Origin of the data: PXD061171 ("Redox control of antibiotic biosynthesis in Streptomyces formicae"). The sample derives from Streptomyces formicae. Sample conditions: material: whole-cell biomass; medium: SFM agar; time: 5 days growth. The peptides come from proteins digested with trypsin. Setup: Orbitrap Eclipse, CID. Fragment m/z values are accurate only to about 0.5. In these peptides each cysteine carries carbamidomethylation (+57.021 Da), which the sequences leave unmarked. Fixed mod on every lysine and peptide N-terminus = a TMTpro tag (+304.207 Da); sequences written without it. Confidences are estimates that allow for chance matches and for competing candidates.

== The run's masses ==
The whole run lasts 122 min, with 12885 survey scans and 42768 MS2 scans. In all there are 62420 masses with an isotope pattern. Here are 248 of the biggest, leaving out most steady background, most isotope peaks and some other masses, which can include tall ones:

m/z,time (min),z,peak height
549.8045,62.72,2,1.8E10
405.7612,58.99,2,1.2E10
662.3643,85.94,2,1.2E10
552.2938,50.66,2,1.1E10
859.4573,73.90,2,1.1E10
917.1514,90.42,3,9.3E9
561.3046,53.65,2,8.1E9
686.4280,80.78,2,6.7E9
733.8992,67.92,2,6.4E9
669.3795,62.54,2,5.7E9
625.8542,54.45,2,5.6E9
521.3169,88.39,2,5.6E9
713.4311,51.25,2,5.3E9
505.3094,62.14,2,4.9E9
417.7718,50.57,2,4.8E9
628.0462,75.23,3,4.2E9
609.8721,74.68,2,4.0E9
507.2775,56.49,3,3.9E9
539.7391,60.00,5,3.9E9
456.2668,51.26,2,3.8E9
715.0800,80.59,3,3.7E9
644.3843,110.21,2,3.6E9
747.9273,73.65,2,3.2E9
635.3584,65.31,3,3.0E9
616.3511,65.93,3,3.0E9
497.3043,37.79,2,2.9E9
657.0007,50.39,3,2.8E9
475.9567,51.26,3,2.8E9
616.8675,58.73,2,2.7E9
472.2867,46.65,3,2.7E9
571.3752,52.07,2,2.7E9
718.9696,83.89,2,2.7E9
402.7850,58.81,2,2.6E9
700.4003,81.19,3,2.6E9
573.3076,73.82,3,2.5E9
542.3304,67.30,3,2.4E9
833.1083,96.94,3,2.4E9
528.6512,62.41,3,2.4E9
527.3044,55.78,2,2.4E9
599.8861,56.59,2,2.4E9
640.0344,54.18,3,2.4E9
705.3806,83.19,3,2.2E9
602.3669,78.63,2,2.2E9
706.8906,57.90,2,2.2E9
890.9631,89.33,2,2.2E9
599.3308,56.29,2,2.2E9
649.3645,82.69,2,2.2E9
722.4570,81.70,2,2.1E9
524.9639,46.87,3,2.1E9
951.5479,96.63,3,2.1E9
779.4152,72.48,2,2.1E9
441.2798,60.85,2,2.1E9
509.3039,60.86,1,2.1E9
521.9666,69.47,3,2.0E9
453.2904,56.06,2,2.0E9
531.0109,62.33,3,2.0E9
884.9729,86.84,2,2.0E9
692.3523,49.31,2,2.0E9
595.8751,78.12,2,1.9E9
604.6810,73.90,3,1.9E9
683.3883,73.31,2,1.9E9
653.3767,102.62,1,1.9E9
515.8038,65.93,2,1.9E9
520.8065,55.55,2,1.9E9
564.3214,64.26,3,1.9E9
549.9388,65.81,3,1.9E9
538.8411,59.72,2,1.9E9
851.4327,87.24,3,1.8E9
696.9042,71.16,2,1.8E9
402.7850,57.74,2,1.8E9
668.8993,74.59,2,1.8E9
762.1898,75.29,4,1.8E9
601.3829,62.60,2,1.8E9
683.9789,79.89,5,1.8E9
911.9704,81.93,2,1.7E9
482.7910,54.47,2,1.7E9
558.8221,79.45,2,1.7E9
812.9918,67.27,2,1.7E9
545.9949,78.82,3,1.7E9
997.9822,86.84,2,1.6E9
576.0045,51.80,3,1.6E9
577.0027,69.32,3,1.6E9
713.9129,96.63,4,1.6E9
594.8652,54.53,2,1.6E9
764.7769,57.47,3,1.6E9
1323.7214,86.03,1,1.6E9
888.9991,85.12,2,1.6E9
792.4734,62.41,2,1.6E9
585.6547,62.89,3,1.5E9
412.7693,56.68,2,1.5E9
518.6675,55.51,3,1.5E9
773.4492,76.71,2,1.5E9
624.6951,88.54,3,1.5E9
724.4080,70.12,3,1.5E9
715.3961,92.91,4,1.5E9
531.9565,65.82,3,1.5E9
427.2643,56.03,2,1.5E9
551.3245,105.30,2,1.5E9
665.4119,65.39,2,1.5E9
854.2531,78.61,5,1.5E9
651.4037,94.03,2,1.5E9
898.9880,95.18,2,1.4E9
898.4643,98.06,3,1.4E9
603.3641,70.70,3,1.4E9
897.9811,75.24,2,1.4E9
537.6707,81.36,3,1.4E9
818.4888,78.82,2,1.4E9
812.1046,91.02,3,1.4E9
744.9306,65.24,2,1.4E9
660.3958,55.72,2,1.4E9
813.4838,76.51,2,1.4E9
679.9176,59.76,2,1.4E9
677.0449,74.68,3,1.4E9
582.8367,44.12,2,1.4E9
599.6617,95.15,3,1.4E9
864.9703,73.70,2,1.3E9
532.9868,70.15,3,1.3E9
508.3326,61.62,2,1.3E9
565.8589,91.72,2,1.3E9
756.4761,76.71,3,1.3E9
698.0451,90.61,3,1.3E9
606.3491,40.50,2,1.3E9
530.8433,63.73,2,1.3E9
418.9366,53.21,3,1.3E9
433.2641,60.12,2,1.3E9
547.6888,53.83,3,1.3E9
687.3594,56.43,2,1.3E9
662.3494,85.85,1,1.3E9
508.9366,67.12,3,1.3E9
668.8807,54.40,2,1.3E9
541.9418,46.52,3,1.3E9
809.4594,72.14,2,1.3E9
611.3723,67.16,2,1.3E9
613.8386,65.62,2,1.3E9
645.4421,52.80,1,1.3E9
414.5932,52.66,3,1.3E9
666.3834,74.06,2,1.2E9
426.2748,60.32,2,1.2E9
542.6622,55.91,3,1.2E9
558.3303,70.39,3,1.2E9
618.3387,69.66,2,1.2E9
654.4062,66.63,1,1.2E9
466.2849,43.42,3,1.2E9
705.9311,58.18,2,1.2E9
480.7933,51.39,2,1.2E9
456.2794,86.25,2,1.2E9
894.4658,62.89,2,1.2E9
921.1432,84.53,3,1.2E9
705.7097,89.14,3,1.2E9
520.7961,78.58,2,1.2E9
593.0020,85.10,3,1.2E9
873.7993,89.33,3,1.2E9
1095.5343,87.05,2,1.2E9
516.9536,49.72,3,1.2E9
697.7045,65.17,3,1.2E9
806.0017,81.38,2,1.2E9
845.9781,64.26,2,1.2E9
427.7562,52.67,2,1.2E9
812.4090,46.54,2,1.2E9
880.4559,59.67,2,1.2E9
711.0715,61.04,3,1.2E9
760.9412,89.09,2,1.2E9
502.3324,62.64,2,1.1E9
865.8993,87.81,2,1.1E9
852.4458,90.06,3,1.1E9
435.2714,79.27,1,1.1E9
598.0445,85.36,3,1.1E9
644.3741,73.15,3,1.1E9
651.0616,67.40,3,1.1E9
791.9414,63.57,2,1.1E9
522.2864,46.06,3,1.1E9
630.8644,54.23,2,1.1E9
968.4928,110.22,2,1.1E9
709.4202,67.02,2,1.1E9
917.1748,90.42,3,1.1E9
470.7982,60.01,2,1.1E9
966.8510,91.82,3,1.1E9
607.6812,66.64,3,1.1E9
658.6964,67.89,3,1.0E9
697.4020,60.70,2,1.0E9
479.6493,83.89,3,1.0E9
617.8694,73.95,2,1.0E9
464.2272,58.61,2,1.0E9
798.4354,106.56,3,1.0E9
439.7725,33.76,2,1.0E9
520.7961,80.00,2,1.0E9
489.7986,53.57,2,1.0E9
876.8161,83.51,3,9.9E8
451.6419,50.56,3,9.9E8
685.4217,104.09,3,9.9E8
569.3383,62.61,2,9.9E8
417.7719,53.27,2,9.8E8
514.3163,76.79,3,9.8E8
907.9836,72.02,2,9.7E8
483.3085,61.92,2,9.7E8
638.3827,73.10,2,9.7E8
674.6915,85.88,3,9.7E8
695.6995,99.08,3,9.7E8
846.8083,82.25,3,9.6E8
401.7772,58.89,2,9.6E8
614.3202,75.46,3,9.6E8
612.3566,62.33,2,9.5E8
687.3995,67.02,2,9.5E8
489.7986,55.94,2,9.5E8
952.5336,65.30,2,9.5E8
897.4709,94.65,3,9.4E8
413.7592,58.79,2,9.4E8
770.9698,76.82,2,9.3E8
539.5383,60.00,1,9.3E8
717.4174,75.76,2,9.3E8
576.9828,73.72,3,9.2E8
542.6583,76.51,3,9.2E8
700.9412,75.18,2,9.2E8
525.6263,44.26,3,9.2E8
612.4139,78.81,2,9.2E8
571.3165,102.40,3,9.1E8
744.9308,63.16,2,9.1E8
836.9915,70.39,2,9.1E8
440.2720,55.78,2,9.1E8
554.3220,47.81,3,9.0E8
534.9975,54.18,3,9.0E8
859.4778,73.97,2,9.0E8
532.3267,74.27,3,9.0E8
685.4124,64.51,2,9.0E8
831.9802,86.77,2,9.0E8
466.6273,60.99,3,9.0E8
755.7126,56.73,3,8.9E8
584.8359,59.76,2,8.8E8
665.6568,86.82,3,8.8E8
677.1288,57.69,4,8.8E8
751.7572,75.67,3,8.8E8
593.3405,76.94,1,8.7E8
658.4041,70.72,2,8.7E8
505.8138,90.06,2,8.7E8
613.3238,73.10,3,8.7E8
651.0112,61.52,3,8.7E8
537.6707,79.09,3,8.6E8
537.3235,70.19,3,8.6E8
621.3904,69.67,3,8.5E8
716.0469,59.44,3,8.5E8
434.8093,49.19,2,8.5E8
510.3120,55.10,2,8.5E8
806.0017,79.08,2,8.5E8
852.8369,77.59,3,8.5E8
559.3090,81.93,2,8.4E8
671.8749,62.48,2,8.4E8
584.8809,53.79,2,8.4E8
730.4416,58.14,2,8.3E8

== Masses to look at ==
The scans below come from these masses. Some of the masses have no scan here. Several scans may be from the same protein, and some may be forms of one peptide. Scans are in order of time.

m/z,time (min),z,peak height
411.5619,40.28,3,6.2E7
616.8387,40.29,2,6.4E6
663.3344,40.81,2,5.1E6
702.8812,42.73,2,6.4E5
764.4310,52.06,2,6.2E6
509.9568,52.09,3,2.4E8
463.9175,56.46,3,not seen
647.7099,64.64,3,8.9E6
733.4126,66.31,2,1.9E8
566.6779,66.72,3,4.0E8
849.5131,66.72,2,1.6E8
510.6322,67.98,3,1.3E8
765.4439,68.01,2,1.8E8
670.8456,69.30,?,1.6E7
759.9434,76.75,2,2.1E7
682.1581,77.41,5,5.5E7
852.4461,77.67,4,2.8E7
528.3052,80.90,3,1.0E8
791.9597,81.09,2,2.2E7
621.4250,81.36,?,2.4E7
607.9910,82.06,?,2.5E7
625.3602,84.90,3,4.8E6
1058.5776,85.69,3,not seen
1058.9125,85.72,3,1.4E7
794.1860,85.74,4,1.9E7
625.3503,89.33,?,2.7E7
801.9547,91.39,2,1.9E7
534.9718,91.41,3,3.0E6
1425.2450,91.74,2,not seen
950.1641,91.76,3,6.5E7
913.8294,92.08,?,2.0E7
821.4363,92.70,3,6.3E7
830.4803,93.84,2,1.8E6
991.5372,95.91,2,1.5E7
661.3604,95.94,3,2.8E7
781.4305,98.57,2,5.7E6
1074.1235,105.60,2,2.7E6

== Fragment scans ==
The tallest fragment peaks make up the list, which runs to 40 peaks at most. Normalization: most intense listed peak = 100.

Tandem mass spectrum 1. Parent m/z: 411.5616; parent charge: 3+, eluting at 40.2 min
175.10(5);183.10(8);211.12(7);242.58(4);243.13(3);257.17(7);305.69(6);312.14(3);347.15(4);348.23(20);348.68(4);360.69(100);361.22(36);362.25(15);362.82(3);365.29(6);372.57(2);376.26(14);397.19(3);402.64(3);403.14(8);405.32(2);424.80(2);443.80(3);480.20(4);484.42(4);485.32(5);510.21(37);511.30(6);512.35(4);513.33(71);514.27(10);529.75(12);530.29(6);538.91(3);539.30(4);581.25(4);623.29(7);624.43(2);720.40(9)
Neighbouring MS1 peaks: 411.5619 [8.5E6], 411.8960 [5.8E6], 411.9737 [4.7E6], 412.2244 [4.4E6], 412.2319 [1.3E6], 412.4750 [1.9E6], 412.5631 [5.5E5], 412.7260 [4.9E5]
Best candidate: AHPLYGDR
ID confidence: 99%
Annotation: 175.10 y1, 257.17 b2²⁺, 305.69 b3²⁺, 312.14 y5²⁺, 347.15 y3, 348.23 a1, 360.69 y6²⁺, 376.26 b1, 443.80 b5²⁺, 485.32 a2, 510.21 y4, 511.30 y4 isotope, 513.33 b2, 514.27 b2 isotope, 529.75 b7²⁺, 623.29 y5, 624.43 y5 isotope, 720.40 y6

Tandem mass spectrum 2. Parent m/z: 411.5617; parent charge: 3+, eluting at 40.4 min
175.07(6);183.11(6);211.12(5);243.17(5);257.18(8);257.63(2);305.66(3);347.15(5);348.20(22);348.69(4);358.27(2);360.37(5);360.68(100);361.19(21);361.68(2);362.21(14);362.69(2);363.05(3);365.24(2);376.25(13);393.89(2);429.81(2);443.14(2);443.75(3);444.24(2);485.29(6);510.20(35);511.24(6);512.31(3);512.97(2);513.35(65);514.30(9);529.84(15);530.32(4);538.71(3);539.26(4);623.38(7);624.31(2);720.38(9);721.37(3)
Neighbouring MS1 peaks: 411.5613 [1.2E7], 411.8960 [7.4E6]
The same precursor as scan 1 and at about the same time. Shared peaks include that scan's b5²⁺, b7²⁺, y1, y3, y4, y5, y6 and y6²⁺.
Best candidate: AHPLYGDR
ID confidence: 99%
Annotation: 175.07 y1, 257.18 b2²⁺, 305.66 b3²⁺, 347.15 y3, 348.20 a1, 360.68 y6²⁺, 376.25 b1, 443.75 b5²⁺, 485.29 a2, 510.20 y4, 511.24 y4 isotope, 513.35 b2, 514.30 b2 isotope, 529.84 b7²⁺, 623.38 y5, 624.31 y5 isotope, 720.38 y6, 721.37 y6 isotope

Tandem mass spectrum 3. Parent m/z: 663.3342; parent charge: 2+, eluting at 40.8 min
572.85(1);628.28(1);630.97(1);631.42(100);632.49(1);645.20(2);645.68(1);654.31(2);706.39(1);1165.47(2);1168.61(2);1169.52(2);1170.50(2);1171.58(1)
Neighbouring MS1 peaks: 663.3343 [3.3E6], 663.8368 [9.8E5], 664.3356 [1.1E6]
Best candidate: GACIGPM(ox)GSR
ID confidence: 60%
Not ruled out: anything else, 40%
Annotation: no ion series assigned

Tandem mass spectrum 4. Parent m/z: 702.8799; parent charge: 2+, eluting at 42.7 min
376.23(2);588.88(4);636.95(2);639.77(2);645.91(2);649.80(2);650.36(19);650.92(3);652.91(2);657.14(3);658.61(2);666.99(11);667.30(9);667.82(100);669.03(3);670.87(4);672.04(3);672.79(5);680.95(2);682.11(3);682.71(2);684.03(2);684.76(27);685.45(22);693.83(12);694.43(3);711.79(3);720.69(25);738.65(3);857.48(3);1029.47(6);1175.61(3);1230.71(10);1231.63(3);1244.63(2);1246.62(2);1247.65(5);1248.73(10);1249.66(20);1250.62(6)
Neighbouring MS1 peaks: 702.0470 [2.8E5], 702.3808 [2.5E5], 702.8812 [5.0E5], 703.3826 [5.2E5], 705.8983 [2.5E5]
Best candidate: ATAHPLYGDR
ID confidence: 50%
Not ruled out: anything else, 50%
Annotation: 376.23 b1, 667.30 b4-H2O, 685.45 b4, 693.83 precursor-H2O²⁺, 857.48 y7, 1029.47 y9, 1230.71 b9, 1231.63 b9 isotope

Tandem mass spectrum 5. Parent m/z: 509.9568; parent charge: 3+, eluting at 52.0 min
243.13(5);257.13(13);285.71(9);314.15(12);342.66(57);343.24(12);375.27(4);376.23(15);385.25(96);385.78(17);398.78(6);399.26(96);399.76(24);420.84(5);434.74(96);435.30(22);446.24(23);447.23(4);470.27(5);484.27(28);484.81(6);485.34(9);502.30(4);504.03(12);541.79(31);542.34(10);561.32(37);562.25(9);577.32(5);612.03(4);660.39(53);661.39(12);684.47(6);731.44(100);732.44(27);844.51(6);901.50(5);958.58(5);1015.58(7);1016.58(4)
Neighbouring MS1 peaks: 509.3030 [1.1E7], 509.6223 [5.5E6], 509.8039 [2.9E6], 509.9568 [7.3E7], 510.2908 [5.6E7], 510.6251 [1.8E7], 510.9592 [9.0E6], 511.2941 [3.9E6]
Best candidate: AHGGGIAVDASLR
ID confidence: 99%
Annotation: 257.13 b2²⁺, 285.71 b3²⁺, 314.15 b4²⁺, 342.66 b5²⁺, 375.27 y3, 376.23 b1, 385.25 y12³⁺, 399.26 b6²⁺, 434.74 b7²⁺, 446.24 y4, 447.23 y4 isotope, 484.27 b8²⁺, 504.03 precursor-H2O³⁺, 541.79 b9²⁺, 561.32 y5, 562.25 y5 isotope, 612.03 b11-H2O²⁺, 660.39 y6, 661.39 y6 isotope, 684.47 b5, 731.44 y7, 732.44 y7 isotope, 844.51 y8, 901.50 y9, 958.58 y10, 1015.58 y11, 1016.58 y11 isotope

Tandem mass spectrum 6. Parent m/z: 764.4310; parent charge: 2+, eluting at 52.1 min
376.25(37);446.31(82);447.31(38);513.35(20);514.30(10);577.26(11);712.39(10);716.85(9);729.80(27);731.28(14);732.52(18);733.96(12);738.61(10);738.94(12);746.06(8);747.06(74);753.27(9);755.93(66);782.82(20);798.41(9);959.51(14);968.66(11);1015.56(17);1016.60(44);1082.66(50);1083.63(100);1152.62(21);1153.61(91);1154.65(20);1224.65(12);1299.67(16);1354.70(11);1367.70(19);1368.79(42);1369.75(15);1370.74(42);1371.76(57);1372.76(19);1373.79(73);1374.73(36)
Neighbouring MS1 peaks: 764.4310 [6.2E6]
The same neutral mass as scan 5, at another charge and at about the same time. The peaks in common include that scan's b1, y4, y7 and y11.
Best candidate: AHGGGIAVDASLR
ID confidence: 90%
Annotation: 376.25 b1, 446.31 y4, 513.35 b2, 577.26 b10²⁺ or y12²⁺, 731.28 y7, 1015.56 y11, 1082.66 b9, 1152.62 y12, 1153.61 b10, 1154.65 b10 isotope

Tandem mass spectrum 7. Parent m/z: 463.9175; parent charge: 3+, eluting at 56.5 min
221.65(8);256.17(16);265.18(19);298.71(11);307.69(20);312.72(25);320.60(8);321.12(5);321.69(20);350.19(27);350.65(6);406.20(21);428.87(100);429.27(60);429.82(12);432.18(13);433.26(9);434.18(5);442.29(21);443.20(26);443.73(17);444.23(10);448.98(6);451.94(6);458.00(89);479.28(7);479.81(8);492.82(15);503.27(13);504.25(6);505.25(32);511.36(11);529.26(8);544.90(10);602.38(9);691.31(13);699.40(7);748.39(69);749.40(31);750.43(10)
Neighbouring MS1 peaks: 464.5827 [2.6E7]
Best candidate: HSLGWVCAR
ID confidence: 99%
Annotation: 221.65 b1²⁺, 265.18 b2²⁺, 321.69 b3²⁺, 350.19 b4²⁺, 406.20 y3, 442.29 b1, 443.20 b5²⁺, 458.00 precursor-H2O³⁺, 492.82 b6²⁺, 505.25 y4, 511.36 b2-H2O, 529.26 b2, 691.31 y5, 699.40 b4, 748.39 y6, 749.40 y6 isotope

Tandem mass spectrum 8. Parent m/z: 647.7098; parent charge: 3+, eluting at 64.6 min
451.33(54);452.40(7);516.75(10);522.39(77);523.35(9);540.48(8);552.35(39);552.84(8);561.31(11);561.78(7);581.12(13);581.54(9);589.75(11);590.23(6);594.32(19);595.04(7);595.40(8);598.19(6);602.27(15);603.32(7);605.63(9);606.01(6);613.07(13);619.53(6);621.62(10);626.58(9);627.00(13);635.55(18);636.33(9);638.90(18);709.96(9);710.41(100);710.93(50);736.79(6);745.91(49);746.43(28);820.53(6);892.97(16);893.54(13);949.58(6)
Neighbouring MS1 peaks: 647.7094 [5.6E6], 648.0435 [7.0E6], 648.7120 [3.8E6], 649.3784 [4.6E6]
Best candidate: TITAEETAGQLAK
ID confidence: 90%
Annotation: 451.33 y1, 452.40 y1 isotope, 522.39 y2, 523.35 y2 isotope, 552.35 b8-H2O²⁺ or y8-H2O²⁺, 561.31 y8²⁺ or b8²⁺, 581.12 b9-H2O²⁺, 589.75 b9²⁺, 635.55 y3, 710.41 b11²⁺, 745.91 b12²⁺, 949.58 b6

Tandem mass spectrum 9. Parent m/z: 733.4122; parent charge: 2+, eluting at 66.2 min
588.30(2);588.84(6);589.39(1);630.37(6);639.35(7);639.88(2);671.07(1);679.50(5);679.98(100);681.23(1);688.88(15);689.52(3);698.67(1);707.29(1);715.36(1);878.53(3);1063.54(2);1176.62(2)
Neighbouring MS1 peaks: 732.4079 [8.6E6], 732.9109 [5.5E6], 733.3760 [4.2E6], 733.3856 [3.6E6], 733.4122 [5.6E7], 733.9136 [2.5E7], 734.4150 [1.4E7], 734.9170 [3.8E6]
Best candidate: QSGSTIGQITVA
ID confidence: 90%
Annotation: 688.88 b11²⁺, 878.53 b6, 1063.54 b8, 1176.62 b9

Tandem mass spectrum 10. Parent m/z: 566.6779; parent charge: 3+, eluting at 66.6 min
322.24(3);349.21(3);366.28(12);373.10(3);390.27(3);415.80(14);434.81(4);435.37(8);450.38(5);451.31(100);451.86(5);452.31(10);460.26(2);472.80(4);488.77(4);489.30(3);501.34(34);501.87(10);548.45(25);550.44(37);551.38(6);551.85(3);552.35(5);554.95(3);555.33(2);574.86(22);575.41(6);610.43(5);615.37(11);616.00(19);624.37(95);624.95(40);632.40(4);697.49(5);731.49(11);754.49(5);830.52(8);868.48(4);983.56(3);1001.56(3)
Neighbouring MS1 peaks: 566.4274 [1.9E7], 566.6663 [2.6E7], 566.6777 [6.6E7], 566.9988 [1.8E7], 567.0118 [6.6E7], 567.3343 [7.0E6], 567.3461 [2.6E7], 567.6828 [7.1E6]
Best candidate: QAQVVNGFVK
ID confidence: 99%
Annotation: 366.28 b4²⁺, 415.80 b5²⁺, 434.81 y5²⁺, 451.31 y1, 472.80 b6²⁺, 501.34 b7²⁺, 550.44 y2, 551.38 y2 isotope, 574.86 b8²⁺, 615.37 b3-NH3 or b9-H2O²⁺, 624.37 b9²⁺, 632.40 b3, 697.49 y3, 731.49 b4, 754.49 y4, 830.52 b5, 868.48 y5, 983.56 b7-H2O, 1001.56 b7

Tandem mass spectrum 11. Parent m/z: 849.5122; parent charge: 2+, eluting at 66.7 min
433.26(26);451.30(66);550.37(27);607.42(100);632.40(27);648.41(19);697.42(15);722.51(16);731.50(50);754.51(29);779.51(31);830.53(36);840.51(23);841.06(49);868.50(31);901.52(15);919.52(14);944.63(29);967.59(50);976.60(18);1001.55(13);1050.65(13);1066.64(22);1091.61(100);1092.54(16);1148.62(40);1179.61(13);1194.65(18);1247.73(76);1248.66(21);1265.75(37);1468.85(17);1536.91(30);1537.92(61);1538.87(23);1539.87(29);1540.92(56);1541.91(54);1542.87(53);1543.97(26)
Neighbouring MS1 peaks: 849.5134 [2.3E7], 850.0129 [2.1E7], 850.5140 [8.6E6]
The same neutral mass as scan 10, in a different charge state and at about the same time. The peaks in common include scan 10's b4, b5, b7, y1, y2, y3, y4 and y5.
Best candidate: QAQVVNGFVK
ID confidence: 99%
Annotation: 433.26 b1, 451.30 y1, 550.37 y2, 632.40 b3, 697.42 y3, 731.50 b4, 754.51 y4, 830.53 b5, 840.51 precursor-H2O²⁺, 868.50 y5, 944.63 b6, 967.59 y6, 1001.55 b7, 1066.64 y7, 1148.62 b8, 1194.65 y8, 1247.73 b9, 1248.66 b9 isotope, 1265.75 y9

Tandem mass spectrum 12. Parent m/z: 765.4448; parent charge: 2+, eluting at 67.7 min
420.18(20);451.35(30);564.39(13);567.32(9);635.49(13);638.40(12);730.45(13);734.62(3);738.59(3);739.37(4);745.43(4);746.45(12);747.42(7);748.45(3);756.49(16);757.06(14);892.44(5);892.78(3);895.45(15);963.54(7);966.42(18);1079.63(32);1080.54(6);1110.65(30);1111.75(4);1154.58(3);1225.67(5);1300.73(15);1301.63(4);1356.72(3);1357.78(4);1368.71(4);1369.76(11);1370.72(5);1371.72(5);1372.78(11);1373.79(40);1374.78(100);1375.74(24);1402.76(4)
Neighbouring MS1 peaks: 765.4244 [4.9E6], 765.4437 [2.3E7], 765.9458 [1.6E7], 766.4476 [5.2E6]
Best candidate: DFAEQALK
ID confidence: 99%
Annotation: 420.18 b1, 451.35 y1, 564.39 y2, 567.32 b2, 635.49 y3, 638.40 b3, 739.37 a4, 745.43 y4-H2O, 746.45 y4-NH3, 747.42 y4-NH3 isotope, 756.49 precursor-H2O²⁺, 892.44 y5, 895.45 b5, 963.54 y6, 966.42 b6, 1079.63 b7, 1080.54 b7 isotope, 1110.65 y7, 1111.75 y7 isotope

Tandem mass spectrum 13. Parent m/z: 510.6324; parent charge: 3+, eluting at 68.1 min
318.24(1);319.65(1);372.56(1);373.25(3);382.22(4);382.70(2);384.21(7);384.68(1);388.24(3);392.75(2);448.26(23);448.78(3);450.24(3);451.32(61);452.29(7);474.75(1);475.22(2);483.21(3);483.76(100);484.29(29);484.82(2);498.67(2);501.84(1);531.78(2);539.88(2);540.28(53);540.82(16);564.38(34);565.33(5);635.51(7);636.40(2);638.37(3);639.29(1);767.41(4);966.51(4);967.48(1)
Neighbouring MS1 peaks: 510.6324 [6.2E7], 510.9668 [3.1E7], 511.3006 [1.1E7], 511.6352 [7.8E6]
Same neutral mass as scan 12, at another charge and at about the same time. The peaks in common include that scan's b3, b6, y1, y2 and y3.
Best candidate: DFAEQALK
ID confidence: 98%
Annotation: 373.25 y4-H2O²⁺, 382.22 y4²⁺, 384.21 b4²⁺, 448.26 b5²⁺, 451.32 y1, 452.29 y1 isotope, 483.76 b6²⁺, 540.28 b7²⁺, 564.38 y2, 565.33 y2 isotope, 635.51 y3, 636.40 y3 isotope, 638.37 b3, 639.29 b3 isotope, 767.41 b4, 966.51 b6, 967.48 b6 isotope

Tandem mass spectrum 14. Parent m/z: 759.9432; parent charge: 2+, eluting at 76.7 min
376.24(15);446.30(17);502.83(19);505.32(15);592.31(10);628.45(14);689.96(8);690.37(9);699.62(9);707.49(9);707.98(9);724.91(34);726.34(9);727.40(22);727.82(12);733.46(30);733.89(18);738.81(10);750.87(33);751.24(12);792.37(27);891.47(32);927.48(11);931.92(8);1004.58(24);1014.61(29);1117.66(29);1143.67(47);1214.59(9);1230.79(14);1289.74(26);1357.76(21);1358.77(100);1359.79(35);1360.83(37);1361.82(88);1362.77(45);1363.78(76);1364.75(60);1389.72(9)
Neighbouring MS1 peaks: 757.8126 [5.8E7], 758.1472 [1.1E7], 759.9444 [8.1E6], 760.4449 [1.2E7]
Best candidate: AESAEVLLIGGR
ID confidence: 99%
Annotation: 376.24 b1, 505.32 b2, 592.31 b3, 628.45 y6, 727.40 y7, 750.87 precursor-H2O²⁺, 792.37 b5, 891.47 b6, 927.48 y9, 1004.58 b7, 1014.61 y10, 1117.66 b8, 1143.67 y11, 1230.79 b9

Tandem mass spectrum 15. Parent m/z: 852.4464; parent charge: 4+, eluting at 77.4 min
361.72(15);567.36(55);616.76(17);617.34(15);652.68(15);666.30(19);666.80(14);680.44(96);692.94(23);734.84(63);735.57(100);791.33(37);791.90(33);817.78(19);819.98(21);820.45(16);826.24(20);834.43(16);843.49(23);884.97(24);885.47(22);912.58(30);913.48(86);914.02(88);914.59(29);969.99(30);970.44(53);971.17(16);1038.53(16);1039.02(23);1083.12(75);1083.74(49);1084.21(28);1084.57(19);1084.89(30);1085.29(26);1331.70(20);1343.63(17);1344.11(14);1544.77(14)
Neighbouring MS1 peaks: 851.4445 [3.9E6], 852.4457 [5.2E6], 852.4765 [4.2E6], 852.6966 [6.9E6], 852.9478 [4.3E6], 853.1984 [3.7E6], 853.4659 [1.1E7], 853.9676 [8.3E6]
Best candidate: DRELGENNVHIGPSDYVAWLDDRK
ID confidence: 90%
Annotation: 361.72 y3²⁺, 616.76 b8²⁺, 666.30 b9²⁺, 692.94 y15³⁺, 734.84 b10²⁺, 791.33 b11²⁺, 819.98 b12²⁺ or b19³⁺, 884.97 y12²⁺, 913.48 y13²⁺, 970.44 y14²⁺, 1039.02 y15²⁺, 1331.70 b9, 1343.63 b21²⁺

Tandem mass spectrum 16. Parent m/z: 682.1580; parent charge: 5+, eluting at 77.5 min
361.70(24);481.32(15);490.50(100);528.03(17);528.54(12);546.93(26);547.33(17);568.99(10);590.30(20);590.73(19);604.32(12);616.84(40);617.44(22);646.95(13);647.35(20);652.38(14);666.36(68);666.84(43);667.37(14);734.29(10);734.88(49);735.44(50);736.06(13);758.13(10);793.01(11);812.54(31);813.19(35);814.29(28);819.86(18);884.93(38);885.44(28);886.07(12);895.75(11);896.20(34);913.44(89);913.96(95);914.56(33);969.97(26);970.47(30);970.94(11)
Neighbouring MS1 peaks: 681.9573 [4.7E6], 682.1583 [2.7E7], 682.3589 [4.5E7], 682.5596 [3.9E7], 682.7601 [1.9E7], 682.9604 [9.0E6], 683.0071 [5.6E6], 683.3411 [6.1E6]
Same neutral mass as scan 15, in a different charge state and at about the same time. Recurring here: that scan's b8²⁺, b9²⁺, b10²⁺, y3²⁺, y12²⁺, y13²⁺ and y14²⁺.
Best candidate: DRELGENNVHIGPSDYVAWLDDRK
ID confidence: 90%
Annotation: 361.70 y3²⁺, 568.99 y6²⁺, 590.30 y2-NH3 or y12³⁺, 604.32 y7²⁺, 616.84 b8²⁺, 666.36 b9²⁺, 734.29 b17³⁺, 734.88 b10²⁺, 793.01 y10²⁺, 819.86 b12²⁺ or b19³⁺, 884.93 y12²⁺, 913.96 y13²⁺, 970.47 y14²⁺

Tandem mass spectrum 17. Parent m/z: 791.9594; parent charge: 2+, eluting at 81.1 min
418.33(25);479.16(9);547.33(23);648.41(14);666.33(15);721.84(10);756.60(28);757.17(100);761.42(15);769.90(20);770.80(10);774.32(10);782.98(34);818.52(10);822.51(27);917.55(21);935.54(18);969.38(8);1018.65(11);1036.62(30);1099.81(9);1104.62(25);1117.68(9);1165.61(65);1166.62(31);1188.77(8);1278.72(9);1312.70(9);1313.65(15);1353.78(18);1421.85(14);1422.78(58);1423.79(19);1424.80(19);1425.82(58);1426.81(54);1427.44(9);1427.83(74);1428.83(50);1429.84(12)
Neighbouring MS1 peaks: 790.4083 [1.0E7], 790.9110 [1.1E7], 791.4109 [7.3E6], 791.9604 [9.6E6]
Best candidate: LETLGVTVAGYR
ID confidence: 99%
Annotation: 418.33 b1, 547.33 b2, 648.41 b3, 666.33 y6, 761.42 b4, 782.98 precursor-H2O²⁺, 818.52 b5, 822.51 y8, 917.55 b6, 935.54 y9, 1018.65 b7, 1036.62 y10, 1117.68 b8, 1165.61 y11, 1166.62 y11 isotope, 1188.77 b9

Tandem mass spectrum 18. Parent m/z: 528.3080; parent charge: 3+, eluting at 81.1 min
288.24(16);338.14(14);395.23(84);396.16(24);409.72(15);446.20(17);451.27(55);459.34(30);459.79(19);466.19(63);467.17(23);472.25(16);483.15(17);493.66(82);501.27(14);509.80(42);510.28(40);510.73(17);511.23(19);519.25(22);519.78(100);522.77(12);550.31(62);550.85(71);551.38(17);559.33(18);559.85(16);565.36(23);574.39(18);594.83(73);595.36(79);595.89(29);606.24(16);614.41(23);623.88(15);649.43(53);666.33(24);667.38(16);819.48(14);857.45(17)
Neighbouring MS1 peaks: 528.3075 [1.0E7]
Best candidate: LETLGVTVAGYR
ID confidence: 99%
Annotation: 338.14 y2, 395.23 y3, 396.16 y3 isotope, 459.34 b6²⁺, 466.19 y4, 467.17 y4 isotope, 509.80 b7²⁺, 519.25 a2 or y10²⁺, 550.31 b8-H2O²⁺, 559.33 b8²⁺, 565.36 y5, 595.36 b9²⁺, 614.41 b10-H2O²⁺, 666.33 y6

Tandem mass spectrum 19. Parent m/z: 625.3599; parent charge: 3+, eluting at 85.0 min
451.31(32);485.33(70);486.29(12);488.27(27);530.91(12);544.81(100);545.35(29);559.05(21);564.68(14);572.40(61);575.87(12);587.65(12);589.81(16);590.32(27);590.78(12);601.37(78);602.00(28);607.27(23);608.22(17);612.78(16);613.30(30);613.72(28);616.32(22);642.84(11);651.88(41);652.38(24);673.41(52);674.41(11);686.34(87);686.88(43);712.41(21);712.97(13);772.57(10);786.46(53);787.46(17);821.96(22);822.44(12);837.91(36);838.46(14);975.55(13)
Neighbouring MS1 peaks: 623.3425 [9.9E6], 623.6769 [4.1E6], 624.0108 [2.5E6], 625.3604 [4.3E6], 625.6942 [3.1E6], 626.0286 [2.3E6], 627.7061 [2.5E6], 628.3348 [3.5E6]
Best candidate: SQVLDQILTSPGVGR
ID confidence: 90%
Annotation: 485.33 y5, 486.29 y5 isotope, 544.81 b7²⁺, 572.40 y6, 601.37 b8²⁺, 651.88 b9²⁺, 673.41 y7, 674.41 y7 isotope, 686.34 b10-H2O²⁺, 772.57 b12²⁺, 786.46 y8, 787.46 y8 isotope, 821.96 b13²⁺, 975.55 b6

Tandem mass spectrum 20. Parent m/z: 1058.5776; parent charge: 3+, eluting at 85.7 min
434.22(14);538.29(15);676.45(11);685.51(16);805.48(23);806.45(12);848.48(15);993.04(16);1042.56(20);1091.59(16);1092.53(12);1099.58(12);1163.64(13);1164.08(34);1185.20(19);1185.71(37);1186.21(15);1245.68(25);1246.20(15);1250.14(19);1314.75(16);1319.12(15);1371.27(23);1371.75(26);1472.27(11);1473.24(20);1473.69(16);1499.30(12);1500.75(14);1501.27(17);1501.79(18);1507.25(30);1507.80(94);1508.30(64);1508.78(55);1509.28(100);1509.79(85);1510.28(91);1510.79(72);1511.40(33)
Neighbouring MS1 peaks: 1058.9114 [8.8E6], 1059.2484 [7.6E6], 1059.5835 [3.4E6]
Best candidate: ELEEPVVVRPTSETIVNEYFSK
ID confidence: 90%
Annotation: 434.22 b1, 538.29 y2, 676.45 b3, 685.51 y3, 805.48 b4, 806.45 b4 isotope, 848.48 y4, 993.04 b15²⁺, 1042.56 b16²⁺, 1091.59 y6, 1092.53 y6 isotope, 1099.58 b17²⁺, 1164.08 b18²⁺, 1185.20 y18²⁺, 1250.14 y19²⁺, 1319.12 b20²⁺

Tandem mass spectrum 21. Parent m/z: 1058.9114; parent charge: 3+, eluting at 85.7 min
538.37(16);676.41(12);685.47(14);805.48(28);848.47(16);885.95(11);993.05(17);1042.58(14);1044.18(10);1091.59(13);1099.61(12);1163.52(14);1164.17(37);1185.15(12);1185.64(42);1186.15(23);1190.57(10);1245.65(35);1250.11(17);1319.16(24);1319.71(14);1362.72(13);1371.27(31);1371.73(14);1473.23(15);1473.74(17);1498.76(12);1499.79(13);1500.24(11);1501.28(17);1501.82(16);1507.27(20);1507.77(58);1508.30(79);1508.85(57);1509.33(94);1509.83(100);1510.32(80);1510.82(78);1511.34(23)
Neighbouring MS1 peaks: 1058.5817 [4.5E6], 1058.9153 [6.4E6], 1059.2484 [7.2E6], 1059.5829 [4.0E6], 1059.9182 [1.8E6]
Best candidate: no peptide assigned

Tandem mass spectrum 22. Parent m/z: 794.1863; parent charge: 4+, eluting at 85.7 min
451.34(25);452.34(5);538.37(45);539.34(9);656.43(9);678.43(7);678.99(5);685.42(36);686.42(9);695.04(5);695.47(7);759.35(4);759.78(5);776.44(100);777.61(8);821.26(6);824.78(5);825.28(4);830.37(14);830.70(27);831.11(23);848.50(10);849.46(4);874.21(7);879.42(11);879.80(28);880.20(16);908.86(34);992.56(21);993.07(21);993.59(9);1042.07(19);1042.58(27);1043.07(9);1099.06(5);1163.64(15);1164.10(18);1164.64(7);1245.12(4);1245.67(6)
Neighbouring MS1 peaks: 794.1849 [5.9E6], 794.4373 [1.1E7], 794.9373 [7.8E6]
The same neutral mass as scan 20, at another charge and at about the same time. The peaks in common include scan 20's b15²⁺, b16²⁺, b18²⁺, y2, y3 and y4.
Best candidate: ELEEPVVVRPTSETIVNEYFSK
ID confidence: 90%
Annotation: 451.34 y1, 452.34 y1 isotope, 538.37 y2, 539.34 y2 isotope, 678.43 b9²⁺, 685.42 y3, 686.42 y3 isotope, 821.26 b12²⁺, 830.37 y4-H2O, 848.50 y4, 849.46 y4 isotope, 992.56 b15²⁺, 1042.58 b16²⁺, 1099.06 b17²⁺, 1164.10 b18²⁺, 1245.12 b19²⁺

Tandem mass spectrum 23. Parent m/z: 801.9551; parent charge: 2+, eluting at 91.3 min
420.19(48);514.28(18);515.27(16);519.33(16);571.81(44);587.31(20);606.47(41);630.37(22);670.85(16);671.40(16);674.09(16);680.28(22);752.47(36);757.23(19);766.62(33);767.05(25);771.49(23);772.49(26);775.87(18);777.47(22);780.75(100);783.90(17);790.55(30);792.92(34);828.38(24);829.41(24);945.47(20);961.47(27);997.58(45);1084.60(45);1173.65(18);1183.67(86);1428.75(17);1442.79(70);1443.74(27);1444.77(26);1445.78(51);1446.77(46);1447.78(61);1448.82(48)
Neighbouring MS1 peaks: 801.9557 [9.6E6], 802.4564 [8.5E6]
Best candidate: DVSPEELVAALR
ID confidence: 99%
Annotation: 420.19 b1, 519.33 b2, 606.47 b3, 771.49 y7, 792.92 precursor-H2O²⁺, 961.47 b6, 997.58 y9, 1084.60 y10, 1173.65 b8, 1183.67 y11, 1428.75 b11

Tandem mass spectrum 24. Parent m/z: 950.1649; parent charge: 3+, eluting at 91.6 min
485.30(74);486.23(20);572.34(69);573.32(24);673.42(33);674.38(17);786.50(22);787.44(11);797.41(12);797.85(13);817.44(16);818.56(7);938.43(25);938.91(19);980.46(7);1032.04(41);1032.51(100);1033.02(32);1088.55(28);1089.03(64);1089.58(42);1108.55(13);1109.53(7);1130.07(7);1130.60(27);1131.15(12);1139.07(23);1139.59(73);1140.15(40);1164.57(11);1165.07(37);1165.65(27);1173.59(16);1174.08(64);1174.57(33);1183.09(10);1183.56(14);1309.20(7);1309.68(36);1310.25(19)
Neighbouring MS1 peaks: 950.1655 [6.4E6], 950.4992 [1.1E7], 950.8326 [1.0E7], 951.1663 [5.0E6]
Against scan 19, this peptide measures about 974.41 Da heavier. The peaks in common include that scan's y5, y6, y7 and y8. Moved by the same mass, divided by the ion's charge: scan 19's b7²⁺ to 1032.51 (b15²⁺ here), b8²⁺ to 1089.03 (b16²⁺ here).
Best candidate: YSYVYQGNSQVLDQILTSPGVGR
ID confidence: 90%
Annotation: 485.30 y5, 486.23 y5 isotope, 572.34 y6, 573.32 y6 isotope, 673.42 y7, 674.38 y7 isotope, 786.50 y8, 787.44 y8 isotope, 797.85 b11²⁺, 817.44 b4, 818.56 b4 isotope, 980.46 b5, 1032.51 b15²⁺, 1089.03 b16²⁺, 1108.55 b6, 1109.53 b6 isotope, 1130.07 b17-H2O²⁺, 1165.65 b7, 1173.59 b18-H2O²⁺, 1183.09 b18²⁺ or y22-NH3²⁺, 1309.68 b21²⁺

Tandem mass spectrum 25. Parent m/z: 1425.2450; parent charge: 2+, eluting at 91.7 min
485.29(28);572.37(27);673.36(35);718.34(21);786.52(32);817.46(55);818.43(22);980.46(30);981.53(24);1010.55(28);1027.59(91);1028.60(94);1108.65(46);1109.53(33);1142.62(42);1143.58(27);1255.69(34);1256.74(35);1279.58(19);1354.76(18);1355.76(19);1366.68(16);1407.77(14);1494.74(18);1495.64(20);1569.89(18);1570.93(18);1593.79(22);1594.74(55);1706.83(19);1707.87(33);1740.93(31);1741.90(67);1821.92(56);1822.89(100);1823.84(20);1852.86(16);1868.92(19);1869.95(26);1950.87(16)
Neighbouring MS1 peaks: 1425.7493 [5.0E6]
Best candidate: YSYVYQGNSQVLDQILTSPGVGR selected as M+1
ID confidence: 98%
Annotation: 485.29 y5, 572.37 y6, 673.36 y7, 718.34 b3, 786.52 y8, 817.46 b4, 818.43 b4 isotope, 980.46 b5, 981.53 b5 isotope, 1010.55 y10-NH3, 1027.59 y10, 1108.65 b6, 1109.53 b6 isotope, 1142.62 y11, 1143.58 y11 isotope, 1255.69 y12, 1279.58 b8, 1354.76 y13, 1366.68 b9, 1494.74 b10, 1495.64 b10 isotope, 1569.89 y15, 1570.93 y15 isotope, 1593.79 b11, 1706.83 b12, 1740.93 y17, 1821.92 b13, 1868.92 y18, 1869.95 y18 isotope

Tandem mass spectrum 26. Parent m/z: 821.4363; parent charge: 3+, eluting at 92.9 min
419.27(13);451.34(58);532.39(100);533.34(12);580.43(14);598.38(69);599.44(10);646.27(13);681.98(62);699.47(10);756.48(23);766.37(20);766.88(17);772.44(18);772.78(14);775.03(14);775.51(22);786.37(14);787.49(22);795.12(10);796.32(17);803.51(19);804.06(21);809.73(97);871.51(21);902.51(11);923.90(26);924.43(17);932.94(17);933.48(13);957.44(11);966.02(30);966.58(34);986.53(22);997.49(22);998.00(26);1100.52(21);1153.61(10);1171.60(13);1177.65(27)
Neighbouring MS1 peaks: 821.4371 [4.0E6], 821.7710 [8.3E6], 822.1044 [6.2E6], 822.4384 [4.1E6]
Best candidate: LERTMQLN(deam)VGGNMDFK
ID confidence: 35%
Not ruled out: LERTMQ(deam)LNVGGNMDFK, 10%; anything else, 55%
These differ only in where the modification sits.
Annotation under the best match: 451.34 y1, 532.39 b6²⁺, 598.38 y2, 599.44 y2 isotope, 646.27 b8²⁺, 787.49 b4-NH3, 809.73 b12²⁺, 923.90 b14-H2O²⁺, 932.94 b14²⁺, 997.49 y6-H2O or b15-H2O²⁺, 1171.60 y8

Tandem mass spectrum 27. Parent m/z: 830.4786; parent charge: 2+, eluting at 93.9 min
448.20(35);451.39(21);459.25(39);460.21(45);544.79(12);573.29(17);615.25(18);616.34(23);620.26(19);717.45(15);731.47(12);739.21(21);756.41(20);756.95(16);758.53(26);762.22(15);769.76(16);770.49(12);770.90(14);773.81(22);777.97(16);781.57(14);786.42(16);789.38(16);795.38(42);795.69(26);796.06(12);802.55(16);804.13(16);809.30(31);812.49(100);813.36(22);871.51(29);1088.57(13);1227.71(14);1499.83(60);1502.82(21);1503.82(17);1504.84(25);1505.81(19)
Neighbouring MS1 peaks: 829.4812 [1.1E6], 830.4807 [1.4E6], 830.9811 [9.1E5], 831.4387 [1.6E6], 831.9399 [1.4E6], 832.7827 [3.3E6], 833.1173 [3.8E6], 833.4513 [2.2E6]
Best candidate: GAGWIGLEIAAAAR
ID confidence: 60%
Not ruled out: anything else, 40%
Annotation: 459.25 y5, 789.38 b5, 871.51 y9, 1088.57 b8, 1227.71 y12

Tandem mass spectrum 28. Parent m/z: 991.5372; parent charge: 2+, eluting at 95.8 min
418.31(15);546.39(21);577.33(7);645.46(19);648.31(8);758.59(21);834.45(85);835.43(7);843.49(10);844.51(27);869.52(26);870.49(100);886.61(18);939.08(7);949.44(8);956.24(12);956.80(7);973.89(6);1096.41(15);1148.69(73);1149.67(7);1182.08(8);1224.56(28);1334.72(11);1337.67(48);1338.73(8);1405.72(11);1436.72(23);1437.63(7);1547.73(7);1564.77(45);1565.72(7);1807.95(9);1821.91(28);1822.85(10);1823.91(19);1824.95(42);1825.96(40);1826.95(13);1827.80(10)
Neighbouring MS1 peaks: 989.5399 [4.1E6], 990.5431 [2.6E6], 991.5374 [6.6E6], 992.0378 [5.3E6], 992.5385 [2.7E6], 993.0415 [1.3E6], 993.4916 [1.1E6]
Best candidate: LQVLQFDWASESVR
ID confidence: 99%
Annotation: 418.31 b1, 546.39 b2, 577.33 y5, 645.46 b3, 648.31 y6, 758.59 b4, 834.45 y7, 835.43 y7 isotope, 869.52 b5-NH3, 886.61 b5, 949.44 y8, 1096.41 y9, 1148.69 b7, 1149.67 b7 isotope, 1224.56 y10, 1334.72 b8, 1337.67 y11, 1338.73 y11 isotope, 1405.72 b9, 1436.72 y12, 1437.63 y12 isotope, 1547.73 y13-NH3, 1564.77 y13, 1565.72 y13 isotope, 1807.95 b13

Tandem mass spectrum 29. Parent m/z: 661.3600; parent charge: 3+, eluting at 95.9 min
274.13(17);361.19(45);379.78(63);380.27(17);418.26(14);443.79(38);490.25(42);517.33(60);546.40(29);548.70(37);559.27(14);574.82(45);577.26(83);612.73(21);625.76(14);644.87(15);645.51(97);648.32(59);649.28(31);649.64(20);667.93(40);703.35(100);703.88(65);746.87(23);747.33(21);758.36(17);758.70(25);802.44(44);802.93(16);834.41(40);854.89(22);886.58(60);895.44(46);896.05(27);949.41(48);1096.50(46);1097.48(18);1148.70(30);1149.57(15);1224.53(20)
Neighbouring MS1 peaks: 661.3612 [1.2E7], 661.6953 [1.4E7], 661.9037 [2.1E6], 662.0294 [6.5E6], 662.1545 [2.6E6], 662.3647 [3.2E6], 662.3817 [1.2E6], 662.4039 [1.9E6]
Same neutral mass as scan 28, at another charge and at about the same time. Recurring here: scan 28's b5, b7, y5, y6, y7, y8, y9 and y10.
Best candidate: LQVLQFDWASESVR
ID confidence: 99%
Annotation: 274.13 y2, 361.19 y3, 418.26 b1, 490.25 y4, 546.40 b2, 548.70 y9²⁺, 559.27 y5-H2O, 574.82 b7²⁺, 577.26 y5, 612.73 y10²⁺, 645.51 b3, 648.32 y6, 649.28 y6 isotope, 667.93 b8²⁺, 703.35 b9²⁺, 746.87 b10²⁺, 758.36 b4, 802.44 b11-H2O²⁺, 834.41 y7, 854.89 b12²⁺, 886.58 b5, 895.44 b13-H2O²⁺, 949.41 y8, 1096.50 y9, 1097.48 y9 isotope, 1148.70 b7, 1149.57 b7 isotope, 1224.53 y10

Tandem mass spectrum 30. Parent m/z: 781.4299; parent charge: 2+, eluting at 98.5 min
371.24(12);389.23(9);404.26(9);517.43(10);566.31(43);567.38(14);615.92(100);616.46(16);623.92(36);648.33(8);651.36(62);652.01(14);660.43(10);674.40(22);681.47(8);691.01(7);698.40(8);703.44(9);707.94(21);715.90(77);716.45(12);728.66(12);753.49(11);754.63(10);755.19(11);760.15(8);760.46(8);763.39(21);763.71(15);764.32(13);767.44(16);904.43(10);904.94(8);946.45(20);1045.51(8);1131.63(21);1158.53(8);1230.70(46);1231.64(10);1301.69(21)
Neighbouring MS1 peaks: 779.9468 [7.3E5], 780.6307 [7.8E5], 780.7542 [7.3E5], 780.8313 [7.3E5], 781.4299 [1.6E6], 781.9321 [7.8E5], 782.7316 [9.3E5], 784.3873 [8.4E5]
Best candidate: VIGEGWNAVAEL
ID confidence: 99%
Annotation: 404.26 b1, 517.43 b2, 616.46 y6, 703.44 b4, 760.46 b5, 946.45 b6, 1045.51 y10, 1131.63 b8, 1158.53 y11, 1230.70 b9, 1231.64 b9 isotope, 1301.69 b10

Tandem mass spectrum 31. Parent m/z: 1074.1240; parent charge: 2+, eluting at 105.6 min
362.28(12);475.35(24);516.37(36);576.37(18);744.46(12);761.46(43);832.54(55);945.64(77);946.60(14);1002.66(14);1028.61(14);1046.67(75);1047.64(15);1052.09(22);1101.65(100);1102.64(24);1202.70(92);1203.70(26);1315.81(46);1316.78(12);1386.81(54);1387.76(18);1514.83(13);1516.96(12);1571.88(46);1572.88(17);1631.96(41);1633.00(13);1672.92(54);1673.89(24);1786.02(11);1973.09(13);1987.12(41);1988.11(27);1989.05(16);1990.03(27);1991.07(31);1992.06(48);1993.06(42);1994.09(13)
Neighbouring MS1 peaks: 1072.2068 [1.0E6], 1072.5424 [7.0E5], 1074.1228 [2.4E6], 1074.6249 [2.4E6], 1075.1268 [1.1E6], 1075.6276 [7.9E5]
Best candidate: GITGQAITPFLLDELVR
ID confidence: 99%
Annotation: 362.28 b1, 475.35 b2, 516.37 y4, 576.37 b3, 744.46 y6 or b5-NH3, 761.46 b5, 832.54 b6, 945.64 b7, 946.60 b7 isotope, 1028.61 b8-H2O, 1046.67 b8, 1047.64 b8 isotope, 1101.65 y9, 1102.64 y9 isotope, 1202.70 y10, 1203.70 y10 isotope, 1315.81 y11, 1316.78 y11 isotope, 1386.81 y12, 1387.76 y12 isotope, 1514.83 y13, 1516.96 b12, 1571.88 y14, 1572.88 y14 isotope, 1631.96 b13, 1633.00 b13 isotope, 1672.92 y15, 1673.89 y15 isotope, 1786.02 y16, 1973.09 b16

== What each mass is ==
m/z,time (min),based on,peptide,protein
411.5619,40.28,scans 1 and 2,AHPLYGDR,Ferredoxin reductase (A0A291Q7Y9)
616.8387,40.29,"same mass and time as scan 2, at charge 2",AHPLYGDR,Ferredoxin reductase (A0A291Q7Y9)
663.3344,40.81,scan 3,GACIGPM(ox)GSR (uncertain),"nusA, if the peptide is right"
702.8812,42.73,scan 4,ATAHPLYGDR (uncertain),"Ferredoxin reductase (A0A291Q7Y9), if the peptide is right"
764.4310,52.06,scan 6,AHGGGIAVDASLR,Ferredoxin reductase (A0A291Q7Y9)
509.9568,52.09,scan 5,AHGGGIAVDASLR,Ferredoxin reductase (A0A291Q7Y9)
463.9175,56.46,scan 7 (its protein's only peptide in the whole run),HSLGWVCAR,Histone acetyltransferase HPA2-related acetyltransferase (A0A291QE92) (rests on one peptide)
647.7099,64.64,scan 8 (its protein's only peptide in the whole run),TITAEETAGQLAK,Putative M protein (A0A291QGF4) (rests on one peptide)
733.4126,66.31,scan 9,QSGSTIGQITVA,MucB/RseB N-terminal domain-containing protein (A0A291QE18)
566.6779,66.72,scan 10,QAQVVNGFVK,Putative large secreted protein (A0A291Q5T2)
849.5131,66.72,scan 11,QAQVVNGFVK,Putative large secreted protein (A0A291Q5T2)
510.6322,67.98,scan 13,DFAEQALK,MucB/RseB N-terminal domain-containing protein (A0A291QE18)
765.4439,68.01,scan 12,DFAEQALK,MucB/RseB N-terminal domain-containing protein (A0A291QE18)
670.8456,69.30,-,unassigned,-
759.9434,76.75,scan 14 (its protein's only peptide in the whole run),AESAEVLLIGGR,Uncharacterized protein (A0A291QK02) (rests on one peptide)
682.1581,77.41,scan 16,DRELGENNVHIGPSDYVAWLDDRK,Inositol-1-phosphate synthase (A0A291QBR0)
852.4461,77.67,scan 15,DRELGENNVHIGPSDYVAWLDDRK,Inositol-1-phosphate synthase (A0A291QBR0)
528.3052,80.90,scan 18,LETLGVTVAGYR,psuG
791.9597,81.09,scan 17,LETLGVTVAGYR,psuG
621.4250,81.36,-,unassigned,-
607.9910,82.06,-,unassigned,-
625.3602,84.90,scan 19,SQVLDQILTSPGVGR,Putative large secreted protein (A0A291Q5T2)
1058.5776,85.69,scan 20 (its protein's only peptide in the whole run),ELEEPVVVRPTSETIVNEYFSK,proS (rests on one peptide)
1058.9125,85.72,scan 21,unassigned,-
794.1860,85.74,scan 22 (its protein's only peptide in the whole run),ELEEPVVVRPTSETIVNEYFSK,proS (rests on one peptide)
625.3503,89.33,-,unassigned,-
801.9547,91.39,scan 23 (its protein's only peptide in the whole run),DVSPEELVAALR,"DNA-binding response regulator, LuxR family (A0A291QIF2) (rests on one peptide)"
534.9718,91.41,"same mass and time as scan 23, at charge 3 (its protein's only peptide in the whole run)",DVSPEELVAALR,"DNA-binding response regulator, LuxR family (A0A291QIF2) (rests on one peptide)"
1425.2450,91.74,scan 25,YSYVYQGNSQVLDQILTSPGVGR selected as M+1,Putative large secreted protein (A0A291Q5T2)
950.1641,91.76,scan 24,YSYVYQGNSQVLDQILTSPGVGR,Putative large secreted protein (A0A291Q5T2)
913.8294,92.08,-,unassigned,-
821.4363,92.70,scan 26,LERTMQLN(deam)VGGNMDFK (only a guess),"Inositol-1-phosphate synthase (A0A291QBR0), if the peptide is right"
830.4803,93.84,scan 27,GAGWIGLEIAAAAR (uncertain),"Ferredoxin reductase (A0A291Q7Y9), if the peptide is right"
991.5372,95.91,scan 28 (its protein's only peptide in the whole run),LQVLQFDWASESVR,Putative membrane protein (A0A291QBX6) (rests on one peptide)
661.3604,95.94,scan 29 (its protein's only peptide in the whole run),LQVLQFDWASESVR,Putative membrane protein (A0A291QBX6) (rests on one peptide)
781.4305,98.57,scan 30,VIGEGWNAVAEL,MucB/RseB N-terminal domain-containing protein (A0A291QE18)
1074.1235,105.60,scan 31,GITGQAITPFLLDELVR,psuG

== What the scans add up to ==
- Scans 1, 2, 5 and 6: 2 peptides of Ferredoxin reductase (KY5_2526c, A0A291Q7Y9). These scans cover residues 266-278 and 294-301 of its 420 residues. Scans 4 and 27 may belong here too.
- Scans 9, 12, 13 and 30: 3 peptides of MucB/RseB N-terminal domain-containing protein (KY5_4729, A0A291QE18). These scans cover residues 204-211, 241-252 and 335-346 of its 418 residues.
- Scans 10, 11, 19, 24 and 25: 3 peptides of Putative large secreted protein (KY5_1825, A0A291Q5T2). These scans cover residues 504-513 and 561-583 of its 612 residues.
- Scans 17, 18 and 31: 2 peptides of Pseudouridine-5'-phosphate glycosidase (psuG, A0A291Q5A5). These scans cover residues 168-179 and 254-270 of its 301 residues.